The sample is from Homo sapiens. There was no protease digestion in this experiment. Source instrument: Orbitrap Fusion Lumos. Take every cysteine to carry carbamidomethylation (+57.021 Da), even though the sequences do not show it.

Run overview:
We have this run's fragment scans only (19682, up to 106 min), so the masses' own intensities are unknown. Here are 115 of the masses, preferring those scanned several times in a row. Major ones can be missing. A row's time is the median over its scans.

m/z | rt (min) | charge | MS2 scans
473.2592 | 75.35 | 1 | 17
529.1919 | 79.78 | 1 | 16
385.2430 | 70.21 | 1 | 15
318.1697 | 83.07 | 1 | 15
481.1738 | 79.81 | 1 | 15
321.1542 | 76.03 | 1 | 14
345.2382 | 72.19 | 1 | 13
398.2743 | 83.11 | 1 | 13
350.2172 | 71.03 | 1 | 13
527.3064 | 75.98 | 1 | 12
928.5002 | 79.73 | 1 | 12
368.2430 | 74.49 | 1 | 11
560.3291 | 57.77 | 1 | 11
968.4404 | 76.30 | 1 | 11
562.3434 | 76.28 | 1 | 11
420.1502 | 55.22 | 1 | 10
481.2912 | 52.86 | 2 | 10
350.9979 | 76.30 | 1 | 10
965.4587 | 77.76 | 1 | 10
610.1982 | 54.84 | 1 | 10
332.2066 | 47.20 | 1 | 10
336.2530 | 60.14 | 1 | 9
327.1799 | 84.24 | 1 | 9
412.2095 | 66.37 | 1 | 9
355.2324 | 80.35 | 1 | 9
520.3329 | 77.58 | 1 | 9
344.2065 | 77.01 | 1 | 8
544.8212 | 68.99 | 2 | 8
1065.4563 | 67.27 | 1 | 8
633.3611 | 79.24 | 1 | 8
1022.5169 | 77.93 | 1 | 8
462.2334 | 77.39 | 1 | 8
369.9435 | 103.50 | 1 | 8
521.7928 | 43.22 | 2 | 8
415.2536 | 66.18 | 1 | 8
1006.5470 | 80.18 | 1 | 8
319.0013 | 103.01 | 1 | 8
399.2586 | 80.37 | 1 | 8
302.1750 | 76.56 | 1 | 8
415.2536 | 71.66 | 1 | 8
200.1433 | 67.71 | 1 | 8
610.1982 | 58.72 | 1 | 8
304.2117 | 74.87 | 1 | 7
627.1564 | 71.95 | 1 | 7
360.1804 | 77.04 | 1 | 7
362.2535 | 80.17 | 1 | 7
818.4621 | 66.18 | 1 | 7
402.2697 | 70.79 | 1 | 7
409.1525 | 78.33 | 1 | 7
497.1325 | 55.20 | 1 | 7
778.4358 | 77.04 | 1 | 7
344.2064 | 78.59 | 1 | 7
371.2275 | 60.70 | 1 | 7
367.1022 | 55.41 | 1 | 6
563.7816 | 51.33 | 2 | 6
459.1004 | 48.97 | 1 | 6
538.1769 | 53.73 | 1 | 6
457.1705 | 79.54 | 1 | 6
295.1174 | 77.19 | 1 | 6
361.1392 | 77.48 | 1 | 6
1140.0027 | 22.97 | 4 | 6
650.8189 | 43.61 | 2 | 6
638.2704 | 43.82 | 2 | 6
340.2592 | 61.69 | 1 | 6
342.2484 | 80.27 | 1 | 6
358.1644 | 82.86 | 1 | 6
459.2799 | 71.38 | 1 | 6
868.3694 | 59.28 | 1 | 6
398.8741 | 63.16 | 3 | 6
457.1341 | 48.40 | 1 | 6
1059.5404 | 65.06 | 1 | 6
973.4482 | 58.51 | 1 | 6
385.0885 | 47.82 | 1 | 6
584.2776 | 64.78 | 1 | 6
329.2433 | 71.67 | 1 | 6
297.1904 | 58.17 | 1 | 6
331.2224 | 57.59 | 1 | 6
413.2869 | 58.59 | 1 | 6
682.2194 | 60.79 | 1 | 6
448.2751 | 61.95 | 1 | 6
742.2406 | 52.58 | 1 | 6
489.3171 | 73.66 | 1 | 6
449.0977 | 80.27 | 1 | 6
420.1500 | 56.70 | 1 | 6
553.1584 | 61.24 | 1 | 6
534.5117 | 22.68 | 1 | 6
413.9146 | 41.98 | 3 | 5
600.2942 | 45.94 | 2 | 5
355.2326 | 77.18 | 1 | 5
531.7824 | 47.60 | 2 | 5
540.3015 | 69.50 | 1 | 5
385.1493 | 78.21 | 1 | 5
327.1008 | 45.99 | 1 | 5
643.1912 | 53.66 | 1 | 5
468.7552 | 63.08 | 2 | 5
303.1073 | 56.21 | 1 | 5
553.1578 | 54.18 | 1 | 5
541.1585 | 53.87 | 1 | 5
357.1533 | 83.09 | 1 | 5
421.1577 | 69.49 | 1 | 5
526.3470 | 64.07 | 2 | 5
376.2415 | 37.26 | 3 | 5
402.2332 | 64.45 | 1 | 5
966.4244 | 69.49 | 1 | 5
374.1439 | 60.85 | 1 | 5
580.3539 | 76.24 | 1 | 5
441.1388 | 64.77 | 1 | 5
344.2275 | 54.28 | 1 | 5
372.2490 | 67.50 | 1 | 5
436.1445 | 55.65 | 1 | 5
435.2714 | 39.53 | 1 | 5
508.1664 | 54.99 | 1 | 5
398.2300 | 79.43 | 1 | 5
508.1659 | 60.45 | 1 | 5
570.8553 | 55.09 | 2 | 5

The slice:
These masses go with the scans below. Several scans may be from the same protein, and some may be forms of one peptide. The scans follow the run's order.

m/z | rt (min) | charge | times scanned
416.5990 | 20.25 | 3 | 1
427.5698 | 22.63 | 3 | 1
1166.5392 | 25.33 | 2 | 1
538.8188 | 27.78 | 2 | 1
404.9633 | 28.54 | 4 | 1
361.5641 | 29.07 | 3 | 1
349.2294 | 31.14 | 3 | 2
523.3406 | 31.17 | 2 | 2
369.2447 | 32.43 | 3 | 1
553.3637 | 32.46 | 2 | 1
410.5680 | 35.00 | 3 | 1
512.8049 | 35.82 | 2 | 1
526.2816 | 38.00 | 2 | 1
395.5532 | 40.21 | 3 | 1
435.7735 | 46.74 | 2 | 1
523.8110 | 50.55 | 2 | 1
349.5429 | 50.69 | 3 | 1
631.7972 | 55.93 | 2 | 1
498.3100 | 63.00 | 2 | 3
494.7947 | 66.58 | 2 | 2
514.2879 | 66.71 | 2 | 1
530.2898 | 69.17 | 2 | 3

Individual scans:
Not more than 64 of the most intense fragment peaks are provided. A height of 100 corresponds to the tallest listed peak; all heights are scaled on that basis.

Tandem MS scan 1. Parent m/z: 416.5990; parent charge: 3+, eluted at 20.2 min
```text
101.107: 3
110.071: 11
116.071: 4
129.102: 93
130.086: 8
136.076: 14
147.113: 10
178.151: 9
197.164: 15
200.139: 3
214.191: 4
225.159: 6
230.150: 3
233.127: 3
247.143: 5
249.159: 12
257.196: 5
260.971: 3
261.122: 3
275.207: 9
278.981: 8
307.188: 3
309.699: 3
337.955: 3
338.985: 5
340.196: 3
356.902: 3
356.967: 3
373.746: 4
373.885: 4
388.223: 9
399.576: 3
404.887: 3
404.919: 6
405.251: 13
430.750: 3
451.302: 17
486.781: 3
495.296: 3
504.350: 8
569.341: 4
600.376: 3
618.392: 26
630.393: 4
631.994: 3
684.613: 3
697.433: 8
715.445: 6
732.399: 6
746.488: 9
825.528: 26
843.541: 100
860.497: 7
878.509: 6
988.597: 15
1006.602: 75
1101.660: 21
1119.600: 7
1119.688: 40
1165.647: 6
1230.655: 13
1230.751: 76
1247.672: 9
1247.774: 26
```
Shortlist:
  KIYPKNTKKK (99%)
From: ATPase family AAA domain-containing protein 5 (ATAD5, Q96QE3)
Interpreted peaks:
843.541,y7
129.102,y1-H2O
1006.602,y8
1119.688,y9
1247.774,precursor
618.392,y5
825.528,y7-H2O
988.597,y8-H2O
136.076,Y immonium
405.251,b3
147.113,y1
746.488,y6
388.223,b3-NH3
275.207,y2
504.350,y4
697.433,int(PKNTKK)
130.086,y1-NH3
225.159,b2-NH3
257.196,y2-H2O
630.393,b5
569.341,int(PKNTK)
373.746,y6++
214.191,a2
600.376,y5-H2O
340.196,int(PKN)
495.296,y8-NH3++
101.107,a1
309.699,y5++
307.188,b5-NH3++
261.122,int(YP)
233.127,int(YP-CO)
230.150,int(TK)

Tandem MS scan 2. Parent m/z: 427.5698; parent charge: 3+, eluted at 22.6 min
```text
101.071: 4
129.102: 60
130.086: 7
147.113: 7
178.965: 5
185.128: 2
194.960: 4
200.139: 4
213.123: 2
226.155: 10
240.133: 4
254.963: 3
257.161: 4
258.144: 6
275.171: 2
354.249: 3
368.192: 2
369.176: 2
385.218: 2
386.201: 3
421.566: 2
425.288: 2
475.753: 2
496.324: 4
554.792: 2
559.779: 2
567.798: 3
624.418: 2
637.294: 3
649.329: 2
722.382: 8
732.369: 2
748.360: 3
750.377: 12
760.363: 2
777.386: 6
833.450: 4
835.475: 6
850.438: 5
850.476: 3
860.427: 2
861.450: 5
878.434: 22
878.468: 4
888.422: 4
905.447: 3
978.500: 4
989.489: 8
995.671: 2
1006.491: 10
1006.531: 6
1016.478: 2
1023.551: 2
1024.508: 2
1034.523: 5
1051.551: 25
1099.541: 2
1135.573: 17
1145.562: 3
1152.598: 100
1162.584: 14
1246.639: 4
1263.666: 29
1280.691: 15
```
Shortlist:
  KTTDRYIQQK (99%)
From: Metastasis-associated protein MTA2 (MTA2, O94776)
Interpreted peaks:
1152.598,y9
129.102,y1-H2O
1051.551,y8
1135.573,y9-NH3
1280.691,precursor
147.113,y1
130.086,y1-NH3
835.475,y6
1006.531,b8
258.144,y2-NH3
1034.523,y8-NH3
861.450,b7-NH3
101.071,Q immonium
257.161,y2-H2O
878.468,b7
567.798,b9++
850.476,a7
386.201,y3-NH3
748.360,b6-NH3
275.171,y2
385.218,y3-H2O
421.566,precursor-H2O+++
213.123,b2-NH3
475.753,y7++

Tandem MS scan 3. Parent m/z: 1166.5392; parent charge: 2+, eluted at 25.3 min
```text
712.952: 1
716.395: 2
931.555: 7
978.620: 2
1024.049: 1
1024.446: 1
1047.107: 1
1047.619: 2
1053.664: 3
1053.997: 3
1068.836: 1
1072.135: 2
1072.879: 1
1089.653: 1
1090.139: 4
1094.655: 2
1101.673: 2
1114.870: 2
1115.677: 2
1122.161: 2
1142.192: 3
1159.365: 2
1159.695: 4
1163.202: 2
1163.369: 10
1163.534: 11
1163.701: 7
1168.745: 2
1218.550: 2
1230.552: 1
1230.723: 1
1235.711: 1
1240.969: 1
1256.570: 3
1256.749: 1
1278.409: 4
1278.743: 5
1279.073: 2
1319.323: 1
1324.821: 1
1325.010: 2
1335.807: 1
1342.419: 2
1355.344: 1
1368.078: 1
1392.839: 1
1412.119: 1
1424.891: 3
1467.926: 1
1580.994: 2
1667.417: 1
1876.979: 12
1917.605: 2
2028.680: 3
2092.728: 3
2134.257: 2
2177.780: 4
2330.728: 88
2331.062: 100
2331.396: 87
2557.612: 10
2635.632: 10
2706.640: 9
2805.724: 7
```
Shortlist: unassigned

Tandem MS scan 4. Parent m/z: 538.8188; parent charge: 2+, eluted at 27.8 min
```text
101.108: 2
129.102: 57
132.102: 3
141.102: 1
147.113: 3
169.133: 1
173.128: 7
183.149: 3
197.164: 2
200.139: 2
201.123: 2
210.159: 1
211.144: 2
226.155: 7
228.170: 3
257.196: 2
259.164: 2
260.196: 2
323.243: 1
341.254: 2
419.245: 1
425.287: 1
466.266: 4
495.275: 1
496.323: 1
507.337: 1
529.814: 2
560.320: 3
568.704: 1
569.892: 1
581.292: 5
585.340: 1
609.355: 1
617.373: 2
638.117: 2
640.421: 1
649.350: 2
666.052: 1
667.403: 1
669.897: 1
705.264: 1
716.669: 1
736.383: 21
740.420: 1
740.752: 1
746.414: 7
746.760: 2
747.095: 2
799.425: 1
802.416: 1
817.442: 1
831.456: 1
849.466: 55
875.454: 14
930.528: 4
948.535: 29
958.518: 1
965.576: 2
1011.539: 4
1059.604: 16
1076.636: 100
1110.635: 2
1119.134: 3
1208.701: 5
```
Shortlist:
  KVISSNTSLK (99%)
From: Structural maintenance of chromosomes protein 5 (SMC5, Q8IY18)
Interpreted peaks:
1076.636,precursor
129.102,y1-H2O
849.466,y8
948.535,y9
736.383,y7
930.528,b9
228.170,b2
147.113,y1
211.144,b2-NH3
101.108,a1
341.254,b3
649.350,y6
529.814,precursor-H2O++
260.196,y2
817.442,b8
799.425,b8-H2O
323.243,b3-H2O
831.456,y8-H2O
210.159,b2-H2O

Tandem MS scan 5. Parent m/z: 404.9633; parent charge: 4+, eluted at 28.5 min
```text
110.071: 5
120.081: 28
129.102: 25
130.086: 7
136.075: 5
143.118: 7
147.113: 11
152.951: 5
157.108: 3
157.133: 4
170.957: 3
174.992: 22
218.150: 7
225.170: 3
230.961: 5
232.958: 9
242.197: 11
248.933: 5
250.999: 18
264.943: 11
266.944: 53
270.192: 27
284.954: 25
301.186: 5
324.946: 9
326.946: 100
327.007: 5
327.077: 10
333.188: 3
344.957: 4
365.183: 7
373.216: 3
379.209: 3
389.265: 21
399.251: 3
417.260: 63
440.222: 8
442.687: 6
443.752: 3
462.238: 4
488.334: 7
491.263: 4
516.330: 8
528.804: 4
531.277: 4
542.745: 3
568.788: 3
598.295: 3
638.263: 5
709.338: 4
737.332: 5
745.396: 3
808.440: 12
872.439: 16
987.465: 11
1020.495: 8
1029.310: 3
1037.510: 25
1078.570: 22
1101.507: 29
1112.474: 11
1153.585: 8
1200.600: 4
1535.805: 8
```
Shortlist:
  RIFVNDDRHVM[Oxidation]AK (99%)
From: Interleukin enhancer-binding factor 3 (ILF3, Q12906)
Interpreted peaks:
417.260,b3
1101.507,y9
120.081,F immonium
270.192,b2
1037.510,y9-CH4SO
129.102,y1-H2O
389.265,a3
872.439,y7
808.440,y7-CH4SO
242.197,a2
987.465,y8
147.113,y1
1153.585,b9
516.330,b4
218.150,y2
488.334,a4
365.183,y3
130.086,y1-NH3
110.071,H immonium
301.186,y3-CH4SO
568.788,b9-NH3++
542.745,y9-NH3++
379.209,y6++
399.251,b3-H2O
745.396,b6

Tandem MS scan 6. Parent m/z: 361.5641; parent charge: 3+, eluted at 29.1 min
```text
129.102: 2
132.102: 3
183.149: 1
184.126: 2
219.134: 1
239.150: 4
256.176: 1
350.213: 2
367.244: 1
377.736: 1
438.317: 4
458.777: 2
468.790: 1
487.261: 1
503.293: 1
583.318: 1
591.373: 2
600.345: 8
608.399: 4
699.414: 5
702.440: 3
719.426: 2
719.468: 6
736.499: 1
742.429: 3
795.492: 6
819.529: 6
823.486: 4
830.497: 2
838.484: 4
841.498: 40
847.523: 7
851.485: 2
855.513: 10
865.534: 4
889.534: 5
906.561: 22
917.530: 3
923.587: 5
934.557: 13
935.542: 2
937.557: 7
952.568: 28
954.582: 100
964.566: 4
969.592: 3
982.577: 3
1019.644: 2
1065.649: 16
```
Shortlist:
  KVRVPRQSL (99%)
From: Peroxisomal acyl-coenzyme A oxidase 3 (ACOX3, O15254)
Interpreted peaks:
954.582,y8
934.557,b8-NH3
855.513,y7
600.345,y5
847.523,b7-NH3
937.557,y8-NH3
719.468,b6-NH3
699.414,y6
838.484,y7-NH3
132.102,y1
184.126,b3-NH3++
350.213,y6++
219.134,y2
256.176,int(VR)
583.318,y5-NH3
367.244,b3-NH3
736.499,b6
503.293,y4
468.790,y8-H2O++

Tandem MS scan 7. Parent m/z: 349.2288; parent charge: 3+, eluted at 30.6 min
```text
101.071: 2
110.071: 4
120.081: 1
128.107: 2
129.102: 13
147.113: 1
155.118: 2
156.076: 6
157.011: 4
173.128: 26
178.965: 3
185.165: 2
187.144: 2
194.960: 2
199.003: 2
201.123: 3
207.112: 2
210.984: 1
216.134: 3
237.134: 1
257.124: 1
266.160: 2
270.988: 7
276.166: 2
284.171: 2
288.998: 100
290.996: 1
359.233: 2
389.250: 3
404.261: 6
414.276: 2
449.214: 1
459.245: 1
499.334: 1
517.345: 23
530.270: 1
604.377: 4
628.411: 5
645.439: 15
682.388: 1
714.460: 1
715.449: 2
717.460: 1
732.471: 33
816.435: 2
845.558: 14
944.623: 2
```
Shortlist:
  TVLSKLTRK (98%)
From: Mid1-interacting protein 1 (MID1IP1, Q9NPA3)
Interpreted peaks:
732.471,y6
173.128,a2
517.345,y4
645.439,y5
845.558,y7
129.102,y1-H2O
404.261,y3
628.411,y5-NH3
216.134,int(SK)
201.123,b2
944.623,y8
715.449,y6-NH3
414.276,y7-H2O++
714.460,y6-H2O
499.334,y4-H2O
147.113,y1

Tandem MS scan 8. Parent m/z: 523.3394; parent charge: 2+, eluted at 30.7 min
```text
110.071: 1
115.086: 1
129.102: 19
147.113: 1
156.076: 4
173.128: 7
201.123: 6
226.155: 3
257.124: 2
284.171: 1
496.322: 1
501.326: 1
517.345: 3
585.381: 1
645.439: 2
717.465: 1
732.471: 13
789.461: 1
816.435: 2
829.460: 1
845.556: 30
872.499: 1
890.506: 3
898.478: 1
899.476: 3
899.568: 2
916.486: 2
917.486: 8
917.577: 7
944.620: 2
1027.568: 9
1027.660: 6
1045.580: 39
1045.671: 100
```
Same neutral mass as scan 7, in a different charge state and at about the same time. Recurring here: scan 7's b2, y1, y4, y5, y6, y7 and y8.
Shortlist:
  TVLSKLTRK (90%)
  LSISKNKKK (10%)
The evidence is split between these peptides.
From: Mid1-interacting protein 1 (MID1IP1, Q9NPA3)
Interpreted peaks, taking the likeliest candidate:
1045.671,precursor
845.556,y7
129.102,y1-H2O
732.471,y6
173.128,a2
201.123,b2
517.345,y4
645.439,y5
944.620,y8
899.568,b8
147.113,y1

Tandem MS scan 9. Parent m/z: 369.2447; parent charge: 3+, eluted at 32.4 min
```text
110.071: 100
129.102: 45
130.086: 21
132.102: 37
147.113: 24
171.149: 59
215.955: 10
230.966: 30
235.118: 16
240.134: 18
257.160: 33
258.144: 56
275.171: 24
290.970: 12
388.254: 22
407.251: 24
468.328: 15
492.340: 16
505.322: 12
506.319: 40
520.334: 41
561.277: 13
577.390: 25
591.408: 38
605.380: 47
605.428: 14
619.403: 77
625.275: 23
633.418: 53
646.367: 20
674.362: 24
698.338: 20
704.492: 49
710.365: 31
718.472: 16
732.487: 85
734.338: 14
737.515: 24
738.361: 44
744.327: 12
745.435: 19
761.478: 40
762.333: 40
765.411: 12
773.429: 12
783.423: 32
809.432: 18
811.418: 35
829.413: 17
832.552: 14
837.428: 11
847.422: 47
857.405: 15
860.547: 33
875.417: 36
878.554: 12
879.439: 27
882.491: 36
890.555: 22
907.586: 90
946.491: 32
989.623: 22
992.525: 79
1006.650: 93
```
Shortlist:
  VVLRHIIQK (99%)
From: Glutathione S-transferase C-terminal domain-containing protein (GSTCD, Q8NEC7)
Interpreted peaks:
110.071,H immonium
1006.650,y8
907.586,y7
171.149,a2
258.144,y2-NH3
129.102,y1-H2O
520.334,int(LRHI)
506.319,int(VLRH)
257.160,y2-H2O
275.171,y2
147.113,y1
407.251,int(LRH)
989.623,y8-NH3
388.254,y3
890.555,y7-NH3
130.086,y1-NH3
718.472,b6
468.328,b4

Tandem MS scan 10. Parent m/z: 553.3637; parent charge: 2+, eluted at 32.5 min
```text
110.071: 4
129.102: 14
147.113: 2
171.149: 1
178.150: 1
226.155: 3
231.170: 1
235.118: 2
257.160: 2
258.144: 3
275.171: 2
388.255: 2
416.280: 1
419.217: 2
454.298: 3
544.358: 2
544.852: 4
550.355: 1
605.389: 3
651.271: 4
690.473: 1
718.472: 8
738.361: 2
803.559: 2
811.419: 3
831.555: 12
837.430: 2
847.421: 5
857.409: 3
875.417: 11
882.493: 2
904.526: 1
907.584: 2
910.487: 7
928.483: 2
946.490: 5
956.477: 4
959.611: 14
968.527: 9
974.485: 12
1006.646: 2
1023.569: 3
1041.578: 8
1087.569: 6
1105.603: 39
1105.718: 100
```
Same neutral mass as scan 9, in a different charge state and at about the same time. The peaks in common include scan 9's b6, y1, y2, y3, y7 and y8.
Shortlist:
  VVLRHIIQK (99%)
From: Glutathione S-transferase C-terminal domain-containing protein (GSTCD, Q8NEC7)
Interpreted peaks:
1105.718,precursor
129.102,y1-H2O
959.611,b8
831.555,b7
718.472,b6
110.071,H immonium
544.852,precursor-NH3++
226.155,b4-NH3++
454.298,y7++
605.389,b5
258.144,y2-NH3
275.171,y2
907.584,y7
147.113,y1
388.255,y3
257.160,y2-H2O
544.358,precursor-H2O++
1006.646,y8
803.559,a7
690.473,a6
171.149,a2
416.280,b7++

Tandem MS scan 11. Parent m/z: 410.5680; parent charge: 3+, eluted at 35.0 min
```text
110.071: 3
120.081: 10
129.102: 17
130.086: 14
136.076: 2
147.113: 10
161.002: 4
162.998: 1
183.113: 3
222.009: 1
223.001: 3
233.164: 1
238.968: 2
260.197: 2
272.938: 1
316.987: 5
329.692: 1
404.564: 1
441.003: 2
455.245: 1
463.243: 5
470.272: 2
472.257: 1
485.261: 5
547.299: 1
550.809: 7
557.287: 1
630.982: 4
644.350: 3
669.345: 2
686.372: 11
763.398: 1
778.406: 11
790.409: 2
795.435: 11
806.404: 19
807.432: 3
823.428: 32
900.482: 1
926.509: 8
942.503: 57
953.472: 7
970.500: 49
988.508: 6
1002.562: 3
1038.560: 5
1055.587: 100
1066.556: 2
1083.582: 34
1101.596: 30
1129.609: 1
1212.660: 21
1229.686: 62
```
Shortlist:
  [Gln->pyro-Glu]-QVYRRHFLK (99%)
From: Dynamin-like GTPase OPA1, mitochondrial (OPA1, O60313)
Interpreted peaks:
1055.587,a8
1229.686,precursor
942.503,a7
970.500,b7
1083.582,b8
823.428,b6
806.404,b6-NH3
129.102,y1-H2O
130.086,y1-NH3
795.435,a6
686.372,b5
120.081,F immonium
147.113,y1
953.472,b7-NH3
110.071,H immonium
1002.562,y7-NH3
183.113,a2
136.076,Y immonium
1066.556,b8-NH3
260.197,y2
669.345,b5-NH3
404.564,precursor-H2O+++

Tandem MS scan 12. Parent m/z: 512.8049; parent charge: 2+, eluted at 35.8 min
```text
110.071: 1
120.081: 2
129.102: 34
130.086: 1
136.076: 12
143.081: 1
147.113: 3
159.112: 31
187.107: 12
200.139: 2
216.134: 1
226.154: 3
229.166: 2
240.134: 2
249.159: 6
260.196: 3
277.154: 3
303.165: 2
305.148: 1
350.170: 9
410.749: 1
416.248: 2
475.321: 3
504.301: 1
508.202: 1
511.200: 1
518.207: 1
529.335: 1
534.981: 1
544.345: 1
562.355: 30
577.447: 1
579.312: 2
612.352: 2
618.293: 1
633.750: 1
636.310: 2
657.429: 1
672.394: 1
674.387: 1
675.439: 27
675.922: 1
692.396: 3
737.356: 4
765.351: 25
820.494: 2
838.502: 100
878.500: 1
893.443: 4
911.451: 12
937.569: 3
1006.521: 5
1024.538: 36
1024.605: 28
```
Shortlist:
  SVYLSSKLK (99%)
From: PR domain zinc finger protein 2 (PRDM2, Q13029)
Interpreted peaks:
838.502,y7
129.102,y1-H2O
159.112,a2
562.355,y5
1024.605,precursor
675.439,y6
187.107,b2
136.076,Y immonium
350.170,b3
249.159,int(YL-CO)
937.569,y8
277.154,int(YL)
260.196,y2
475.321,y4
147.113,y1
820.494,y7-H2O
416.248,int(LSSK)
303.165,int(SSK)
130.086,y1-NH3
410.749,y7-H2O++
657.429,y6-H2O
216.134,int(SK)
878.500,b8
544.345,y5-H2O

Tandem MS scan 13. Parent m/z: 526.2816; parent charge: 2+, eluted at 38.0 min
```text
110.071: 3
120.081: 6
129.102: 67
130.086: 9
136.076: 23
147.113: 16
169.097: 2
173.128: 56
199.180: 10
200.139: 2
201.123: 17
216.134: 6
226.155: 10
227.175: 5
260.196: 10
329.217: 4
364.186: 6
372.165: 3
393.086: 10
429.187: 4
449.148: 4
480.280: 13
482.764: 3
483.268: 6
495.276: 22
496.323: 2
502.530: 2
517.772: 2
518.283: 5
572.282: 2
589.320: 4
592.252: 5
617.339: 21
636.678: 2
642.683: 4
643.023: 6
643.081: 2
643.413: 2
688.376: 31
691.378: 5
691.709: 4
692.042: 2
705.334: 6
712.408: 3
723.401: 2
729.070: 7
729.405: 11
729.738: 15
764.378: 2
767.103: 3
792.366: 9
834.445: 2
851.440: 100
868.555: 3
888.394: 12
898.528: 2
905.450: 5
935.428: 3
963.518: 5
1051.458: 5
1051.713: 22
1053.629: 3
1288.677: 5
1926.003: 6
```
Shortlist:
  SLYAHGYLK (99%)
From: RNA-binding protein 10 (RBM10, P98175)
Interpreted peaks:
851.440,y7
129.102,y1-H2O
173.128,a2
688.376,y6
136.076,Y immonium
617.339,y5
201.123,b2
147.113,y1
480.280,y4
260.196,y2
792.366,b7
130.086,y1-NH3
364.186,b3
905.450,b8
429.187,int(YAHG)
110.071,H immonium
482.764,y8++
372.165,int(YAH)
517.772,precursor-NH3++
572.282,b5

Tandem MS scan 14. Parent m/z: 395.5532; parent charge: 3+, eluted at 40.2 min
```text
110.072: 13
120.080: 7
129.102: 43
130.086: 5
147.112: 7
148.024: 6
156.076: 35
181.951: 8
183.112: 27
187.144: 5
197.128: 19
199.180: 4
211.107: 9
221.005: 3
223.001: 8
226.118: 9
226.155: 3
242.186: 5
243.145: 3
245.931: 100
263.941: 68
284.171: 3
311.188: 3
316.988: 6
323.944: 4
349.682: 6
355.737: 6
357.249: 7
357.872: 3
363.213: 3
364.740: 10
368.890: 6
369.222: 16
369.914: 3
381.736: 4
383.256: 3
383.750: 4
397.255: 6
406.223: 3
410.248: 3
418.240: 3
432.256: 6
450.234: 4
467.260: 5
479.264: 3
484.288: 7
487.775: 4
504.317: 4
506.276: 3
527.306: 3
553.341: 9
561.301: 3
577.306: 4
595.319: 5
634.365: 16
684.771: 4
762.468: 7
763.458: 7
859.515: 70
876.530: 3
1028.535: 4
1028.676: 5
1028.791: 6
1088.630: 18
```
Shortlist:
  [Gln->pyro-Glu]-QVDPKKRISM (99%)
From: Maternal embryonic leucine zipper kinase (MELK, Q14680)
Interpreted peaks:
859.515,y7
183.112,a2
634.365,y5
211.107,b2
762.468,y6
381.736,y6++
487.775,y8++
479.264,y8-NH3++
506.276,y4
418.240,b7++

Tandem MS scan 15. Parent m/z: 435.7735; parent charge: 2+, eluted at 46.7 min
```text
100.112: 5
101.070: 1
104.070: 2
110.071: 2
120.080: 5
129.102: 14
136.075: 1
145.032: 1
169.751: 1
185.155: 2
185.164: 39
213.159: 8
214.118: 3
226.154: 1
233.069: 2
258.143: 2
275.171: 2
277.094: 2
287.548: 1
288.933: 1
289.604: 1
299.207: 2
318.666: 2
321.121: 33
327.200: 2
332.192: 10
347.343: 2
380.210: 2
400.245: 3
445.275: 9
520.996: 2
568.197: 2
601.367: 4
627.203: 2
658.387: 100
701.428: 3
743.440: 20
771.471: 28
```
Shortlist:
  VLGGVLGQK (99%)
From: Adenylate cyclase type 3 (ADCY3, O60266)
Interpreted peaks:
658.387,y7
185.164,a2
771.471,y8
129.102,y1-H2O
332.192,y3
445.275,y4
213.159,b2
601.367,y6
214.118,int(GGV)
275.171,y2
258.143,y2-NH3
327.200,b4
299.207,a4
101.070,Q immonium

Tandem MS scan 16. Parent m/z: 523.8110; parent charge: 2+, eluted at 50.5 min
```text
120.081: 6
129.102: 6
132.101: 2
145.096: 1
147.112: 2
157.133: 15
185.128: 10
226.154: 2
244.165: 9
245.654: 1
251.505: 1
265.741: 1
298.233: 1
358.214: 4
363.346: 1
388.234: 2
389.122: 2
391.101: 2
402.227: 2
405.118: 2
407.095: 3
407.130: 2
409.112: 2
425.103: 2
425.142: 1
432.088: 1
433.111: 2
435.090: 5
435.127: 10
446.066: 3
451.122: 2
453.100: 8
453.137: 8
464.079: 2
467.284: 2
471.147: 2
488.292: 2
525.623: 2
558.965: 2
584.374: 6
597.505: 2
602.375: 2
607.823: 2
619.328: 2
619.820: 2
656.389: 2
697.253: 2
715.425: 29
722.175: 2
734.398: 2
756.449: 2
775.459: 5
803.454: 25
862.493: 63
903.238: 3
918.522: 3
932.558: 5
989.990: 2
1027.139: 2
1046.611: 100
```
Shortlist:
  AIFPRAFPK (99%)
From: Adenylate cyclase type 3 (ADCY3, O60266)
Interpreted peaks:
1046.611,precursor
862.493,y7
715.425,y6
803.454,b7
157.133,a2
185.128,b2
244.165,y2
120.081,F immonium
129.102,y1-H2O
775.459,a7
358.214,y6++
488.292,y8++
226.154,y2-H2O
656.389,b6
147.112,y1
402.227,b7++

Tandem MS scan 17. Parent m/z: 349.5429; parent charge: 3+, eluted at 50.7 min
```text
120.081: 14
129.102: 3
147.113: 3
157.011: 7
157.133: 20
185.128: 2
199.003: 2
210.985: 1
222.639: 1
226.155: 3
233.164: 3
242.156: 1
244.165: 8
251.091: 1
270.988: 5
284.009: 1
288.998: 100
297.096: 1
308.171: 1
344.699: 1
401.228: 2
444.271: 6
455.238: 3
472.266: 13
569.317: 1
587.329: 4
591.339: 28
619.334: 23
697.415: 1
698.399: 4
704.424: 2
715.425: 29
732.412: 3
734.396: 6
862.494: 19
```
Same neutral mass as scan 16, in a different charge state and at about the same time. The peaks in common include scan 16's b2, y1, y2, y6 and y7.
Shortlist:
  AIFPRAFPK (99%)
From: Adenylate cyclase type 3 (ADCY3, O60266)
Interpreted peaks:
715.425,y6
157.133,a2
862.494,y7
120.081,F immonium
472.266,int(FPRA)
244.165,y2
698.399,y6-NH3
129.102,y1-H2O
147.113,y1
226.155,y2-H2O
185.128,b2
401.228,int(FPR)
569.317,int(PRAFP)

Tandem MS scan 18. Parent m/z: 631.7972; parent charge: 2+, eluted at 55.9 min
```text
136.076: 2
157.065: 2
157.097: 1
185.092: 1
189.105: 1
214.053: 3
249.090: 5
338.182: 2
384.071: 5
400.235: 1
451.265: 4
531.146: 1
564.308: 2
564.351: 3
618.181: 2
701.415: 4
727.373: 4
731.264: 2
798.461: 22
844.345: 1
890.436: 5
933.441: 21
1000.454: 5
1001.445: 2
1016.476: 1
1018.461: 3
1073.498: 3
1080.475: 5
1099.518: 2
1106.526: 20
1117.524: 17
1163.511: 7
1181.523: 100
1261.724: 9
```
Shortlist: unassigned

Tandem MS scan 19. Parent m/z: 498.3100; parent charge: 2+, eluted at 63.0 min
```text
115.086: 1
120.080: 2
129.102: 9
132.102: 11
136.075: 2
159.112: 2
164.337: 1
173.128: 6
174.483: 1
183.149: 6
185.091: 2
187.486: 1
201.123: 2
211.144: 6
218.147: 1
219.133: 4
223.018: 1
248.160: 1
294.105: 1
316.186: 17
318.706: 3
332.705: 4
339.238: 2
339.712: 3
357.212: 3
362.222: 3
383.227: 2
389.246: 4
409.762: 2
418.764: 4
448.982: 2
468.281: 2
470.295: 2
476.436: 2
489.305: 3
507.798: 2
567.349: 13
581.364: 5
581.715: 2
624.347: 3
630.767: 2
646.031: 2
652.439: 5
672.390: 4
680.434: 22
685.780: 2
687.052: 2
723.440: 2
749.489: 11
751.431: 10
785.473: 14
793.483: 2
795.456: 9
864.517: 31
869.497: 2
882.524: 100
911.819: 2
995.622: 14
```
Shortlist:
  LPIKEVPSL (90%)
  LPDKLIPSL (10%)
The evidence is split between these peptides.
From: Disks large-associated protein 5 (DLGAP5, Q15398)
Interpreted peaks, taking the likeliest candidate:
882.524,y8
864.517,b8
680.434,b6
316.186,y3
785.473,y7
567.349,int(PIKEV)
132.102,y1
183.149,a2
211.144,b2
581.364,b5
652.439,a6
219.133,y2
672.390,y6
389.246,b7++
489.305,precursor-H2O++
357.212,int(KEV)
339.238,int(PIK)
185.091,int(PS)
201.123,y2-H2O
468.281,int(PIKE)
470.295,int(IKEV)

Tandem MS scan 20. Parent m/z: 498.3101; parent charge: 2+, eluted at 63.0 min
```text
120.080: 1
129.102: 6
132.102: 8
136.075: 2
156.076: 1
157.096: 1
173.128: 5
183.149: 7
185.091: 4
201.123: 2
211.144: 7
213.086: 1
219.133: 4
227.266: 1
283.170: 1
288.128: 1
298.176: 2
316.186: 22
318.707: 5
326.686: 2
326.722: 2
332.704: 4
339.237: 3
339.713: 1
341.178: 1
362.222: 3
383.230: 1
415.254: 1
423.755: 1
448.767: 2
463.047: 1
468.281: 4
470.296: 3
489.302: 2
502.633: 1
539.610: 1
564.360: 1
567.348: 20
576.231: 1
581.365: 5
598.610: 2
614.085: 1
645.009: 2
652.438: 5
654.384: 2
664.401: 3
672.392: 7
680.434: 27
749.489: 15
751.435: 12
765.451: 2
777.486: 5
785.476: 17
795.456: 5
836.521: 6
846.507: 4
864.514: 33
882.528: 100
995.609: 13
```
Same precursor as scan 19 and at about the same time. Recurring here: scan 19's b6, b8, y1, y2, y3, y6, y7 and y8.
Shortlist:
  LPIKEVPSL (99%)
From: Disks large-associated protein 5 (DLGAP5, Q15398)
Interpreted peaks:
882.528,y8
864.514,b8
680.434,b6
316.186,y3
567.348,int(PIKEV)
785.476,y7
749.489,a7
995.609,precursor
132.102,y1
183.149,a2
672.392,y6
211.144,b2
836.521,a8
652.438,a6
777.486,b7
581.365,b5
846.507,b8-H2O
219.133,y2
468.281,int(PIKE)
185.091,int(PS)
470.296,int(IKEV)
339.237,int(PIK)
664.401,int(PIKEVP)
489.302,precursor-H2O++
654.384,y6-H2O
201.123,y2-H2O
298.176,y3-H2O
423.755,b8-H2O++
415.254,y4
157.096,int(PS-CO)

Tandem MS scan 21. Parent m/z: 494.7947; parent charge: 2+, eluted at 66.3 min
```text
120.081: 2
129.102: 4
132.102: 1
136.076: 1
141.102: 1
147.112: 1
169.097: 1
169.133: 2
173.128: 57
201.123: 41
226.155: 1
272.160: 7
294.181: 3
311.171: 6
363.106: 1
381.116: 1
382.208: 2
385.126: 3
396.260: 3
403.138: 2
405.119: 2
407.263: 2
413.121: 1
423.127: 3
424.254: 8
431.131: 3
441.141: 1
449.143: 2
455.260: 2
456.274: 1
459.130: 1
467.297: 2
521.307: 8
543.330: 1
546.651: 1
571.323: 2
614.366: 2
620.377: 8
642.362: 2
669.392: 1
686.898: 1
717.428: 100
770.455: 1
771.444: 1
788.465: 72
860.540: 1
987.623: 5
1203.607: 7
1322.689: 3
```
Shortlist:
  SLAPVNIFK (99%)
From: T-complex protein 1 subunit beta (CCT2, P78371)
Interpreted peaks:
717.428,y6
788.465,y7
173.128,a2
201.123,b2
620.377,y5
521.307,y4
424.254,int(PVNI)
272.160,b3
311.171,int(PVN)
129.102,y1-H2O
294.181,y2
571.323,int(PVNIF)
120.081,F immonium
407.263,y3
382.208,int(APVN)
147.112,y1
771.444,y7-NH3
141.102,int(AP-CO)
169.097,int(AP)

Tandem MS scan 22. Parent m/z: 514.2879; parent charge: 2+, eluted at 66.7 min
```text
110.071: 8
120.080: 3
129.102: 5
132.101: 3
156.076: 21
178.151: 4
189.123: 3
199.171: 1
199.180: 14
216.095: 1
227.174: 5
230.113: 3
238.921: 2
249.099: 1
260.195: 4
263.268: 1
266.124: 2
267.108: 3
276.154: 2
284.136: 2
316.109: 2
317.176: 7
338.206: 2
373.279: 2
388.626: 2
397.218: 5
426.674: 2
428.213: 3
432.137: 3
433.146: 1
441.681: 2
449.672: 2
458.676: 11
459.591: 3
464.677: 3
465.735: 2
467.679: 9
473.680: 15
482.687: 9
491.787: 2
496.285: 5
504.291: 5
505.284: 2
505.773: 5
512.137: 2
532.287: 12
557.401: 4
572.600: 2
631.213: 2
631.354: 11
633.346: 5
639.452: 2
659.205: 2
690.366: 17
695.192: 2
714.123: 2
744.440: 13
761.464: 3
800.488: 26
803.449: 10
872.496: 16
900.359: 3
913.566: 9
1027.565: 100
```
Shortlist:
  [Gln->pyro-Glu]-QLLGHVLQH (99%)
From: Cadherin EGF LAG seven-pass G-type receptor 1 (CELSR1, Q9NYQ6)
Interpreted peaks:
1027.565,precursor
156.076,y1
690.366,y6
872.496,b8
744.440,b7
532.287,b5
631.354,b6
803.449,y7
110.071,H immonium
317.176,y5++
505.773,precursor-NH3++
496.285,y4
504.291,a5
397.218,y3
633.346,y5
267.108,y2-NH3
505.284,precursor-H2O++
284.136,y2
338.206,b3
266.124,y2-H2O

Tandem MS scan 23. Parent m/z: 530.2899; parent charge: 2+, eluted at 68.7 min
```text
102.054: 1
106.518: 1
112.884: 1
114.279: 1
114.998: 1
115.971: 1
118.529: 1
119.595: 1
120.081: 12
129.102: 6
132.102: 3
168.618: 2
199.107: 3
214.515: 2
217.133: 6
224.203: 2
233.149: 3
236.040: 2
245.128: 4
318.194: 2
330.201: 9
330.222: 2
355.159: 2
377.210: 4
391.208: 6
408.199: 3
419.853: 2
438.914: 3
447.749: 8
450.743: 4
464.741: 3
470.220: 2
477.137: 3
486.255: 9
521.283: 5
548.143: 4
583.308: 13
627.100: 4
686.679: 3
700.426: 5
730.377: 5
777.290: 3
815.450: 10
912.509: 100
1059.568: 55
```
Shortlist:
  FPDEKIPTL (99%)
From: Glycerophosphodiester phosphodiesterase 1 (GDE1, Q9NZC3)
Interpreted peaks:
912.509,y8
1059.568,precursor
583.308,int(PDEKI)
120.081,F immonium
815.450,y7
486.255,int(DEKI)
330.201,y3
447.749,y8-H2O++
217.133,a2
730.377,b6
700.426,y6
521.283,precursor-H2O++
245.128,b2
464.741,b8++
233.149,y2
199.107,int(PT)
132.102,y1
102.054,E immonium

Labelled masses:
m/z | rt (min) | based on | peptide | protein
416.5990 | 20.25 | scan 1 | KIYPKNTKKK | ATAD5
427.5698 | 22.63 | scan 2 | KTTDRYIQQK | MTA2
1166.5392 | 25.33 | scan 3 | unknown | -
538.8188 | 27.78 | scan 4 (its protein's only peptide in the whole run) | KVISSNTSLK | SMC5 (rests on one peptide)
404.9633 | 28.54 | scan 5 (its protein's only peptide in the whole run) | RIFVNDDRHVM[Oxidation]AK | ILF3 (rests on one peptide)
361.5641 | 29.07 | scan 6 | KVRVPRQSL | ACOX3
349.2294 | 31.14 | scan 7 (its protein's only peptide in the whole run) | TVLSKLTRK | MID1IP1 (rests on one peptide)
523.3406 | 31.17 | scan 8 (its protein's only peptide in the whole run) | TVLSKLTRK | MID1IP1 (rests on one peptide)
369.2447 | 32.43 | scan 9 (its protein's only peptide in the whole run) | VVLRHIIQK | GSTCD (rests on one peptide)
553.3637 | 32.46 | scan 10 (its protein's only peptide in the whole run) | VVLRHIIQK | GSTCD (rests on one peptide)
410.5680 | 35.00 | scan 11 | [Gln->pyro-Glu]-QVYRRHFLK | OPA1
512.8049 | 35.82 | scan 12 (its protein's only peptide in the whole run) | SVYLSSKLK | PRDM2 (rests on one peptide)
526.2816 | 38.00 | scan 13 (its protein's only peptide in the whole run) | SLYAHGYLK | RBM10 (rests on one peptide)
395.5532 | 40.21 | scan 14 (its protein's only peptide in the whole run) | [Gln->pyro-Glu]-QVDPKKRISM | MELK (rests on one peptide)
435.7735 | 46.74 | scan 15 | VLGGVLGQK | ADCY3
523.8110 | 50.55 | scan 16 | AIFPRAFPK | ADCY3
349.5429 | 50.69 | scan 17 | AIFPRAFPK | ADCY3
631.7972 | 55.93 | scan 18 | unknown | -
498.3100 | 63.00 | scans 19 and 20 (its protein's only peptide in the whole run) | LPIKEVPSL | DLGAP5 (rests on one peptide)
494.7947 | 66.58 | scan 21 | SLAPVNIFK | CCT2
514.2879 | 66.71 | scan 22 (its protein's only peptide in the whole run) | [Gln->pyro-Glu]-QLLGHVLQH | CELSR1 (rests on one peptide)
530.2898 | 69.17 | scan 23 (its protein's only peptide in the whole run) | FPDEKIPTL | GDE1 (rests on one peptide)

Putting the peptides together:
- Scans 15, 16 and 17: 2 peptides of Adenylate cyclase type 3 (ADCY3, O60266). These scans cover residues 420-428 and 681-689 of its 1144 residues.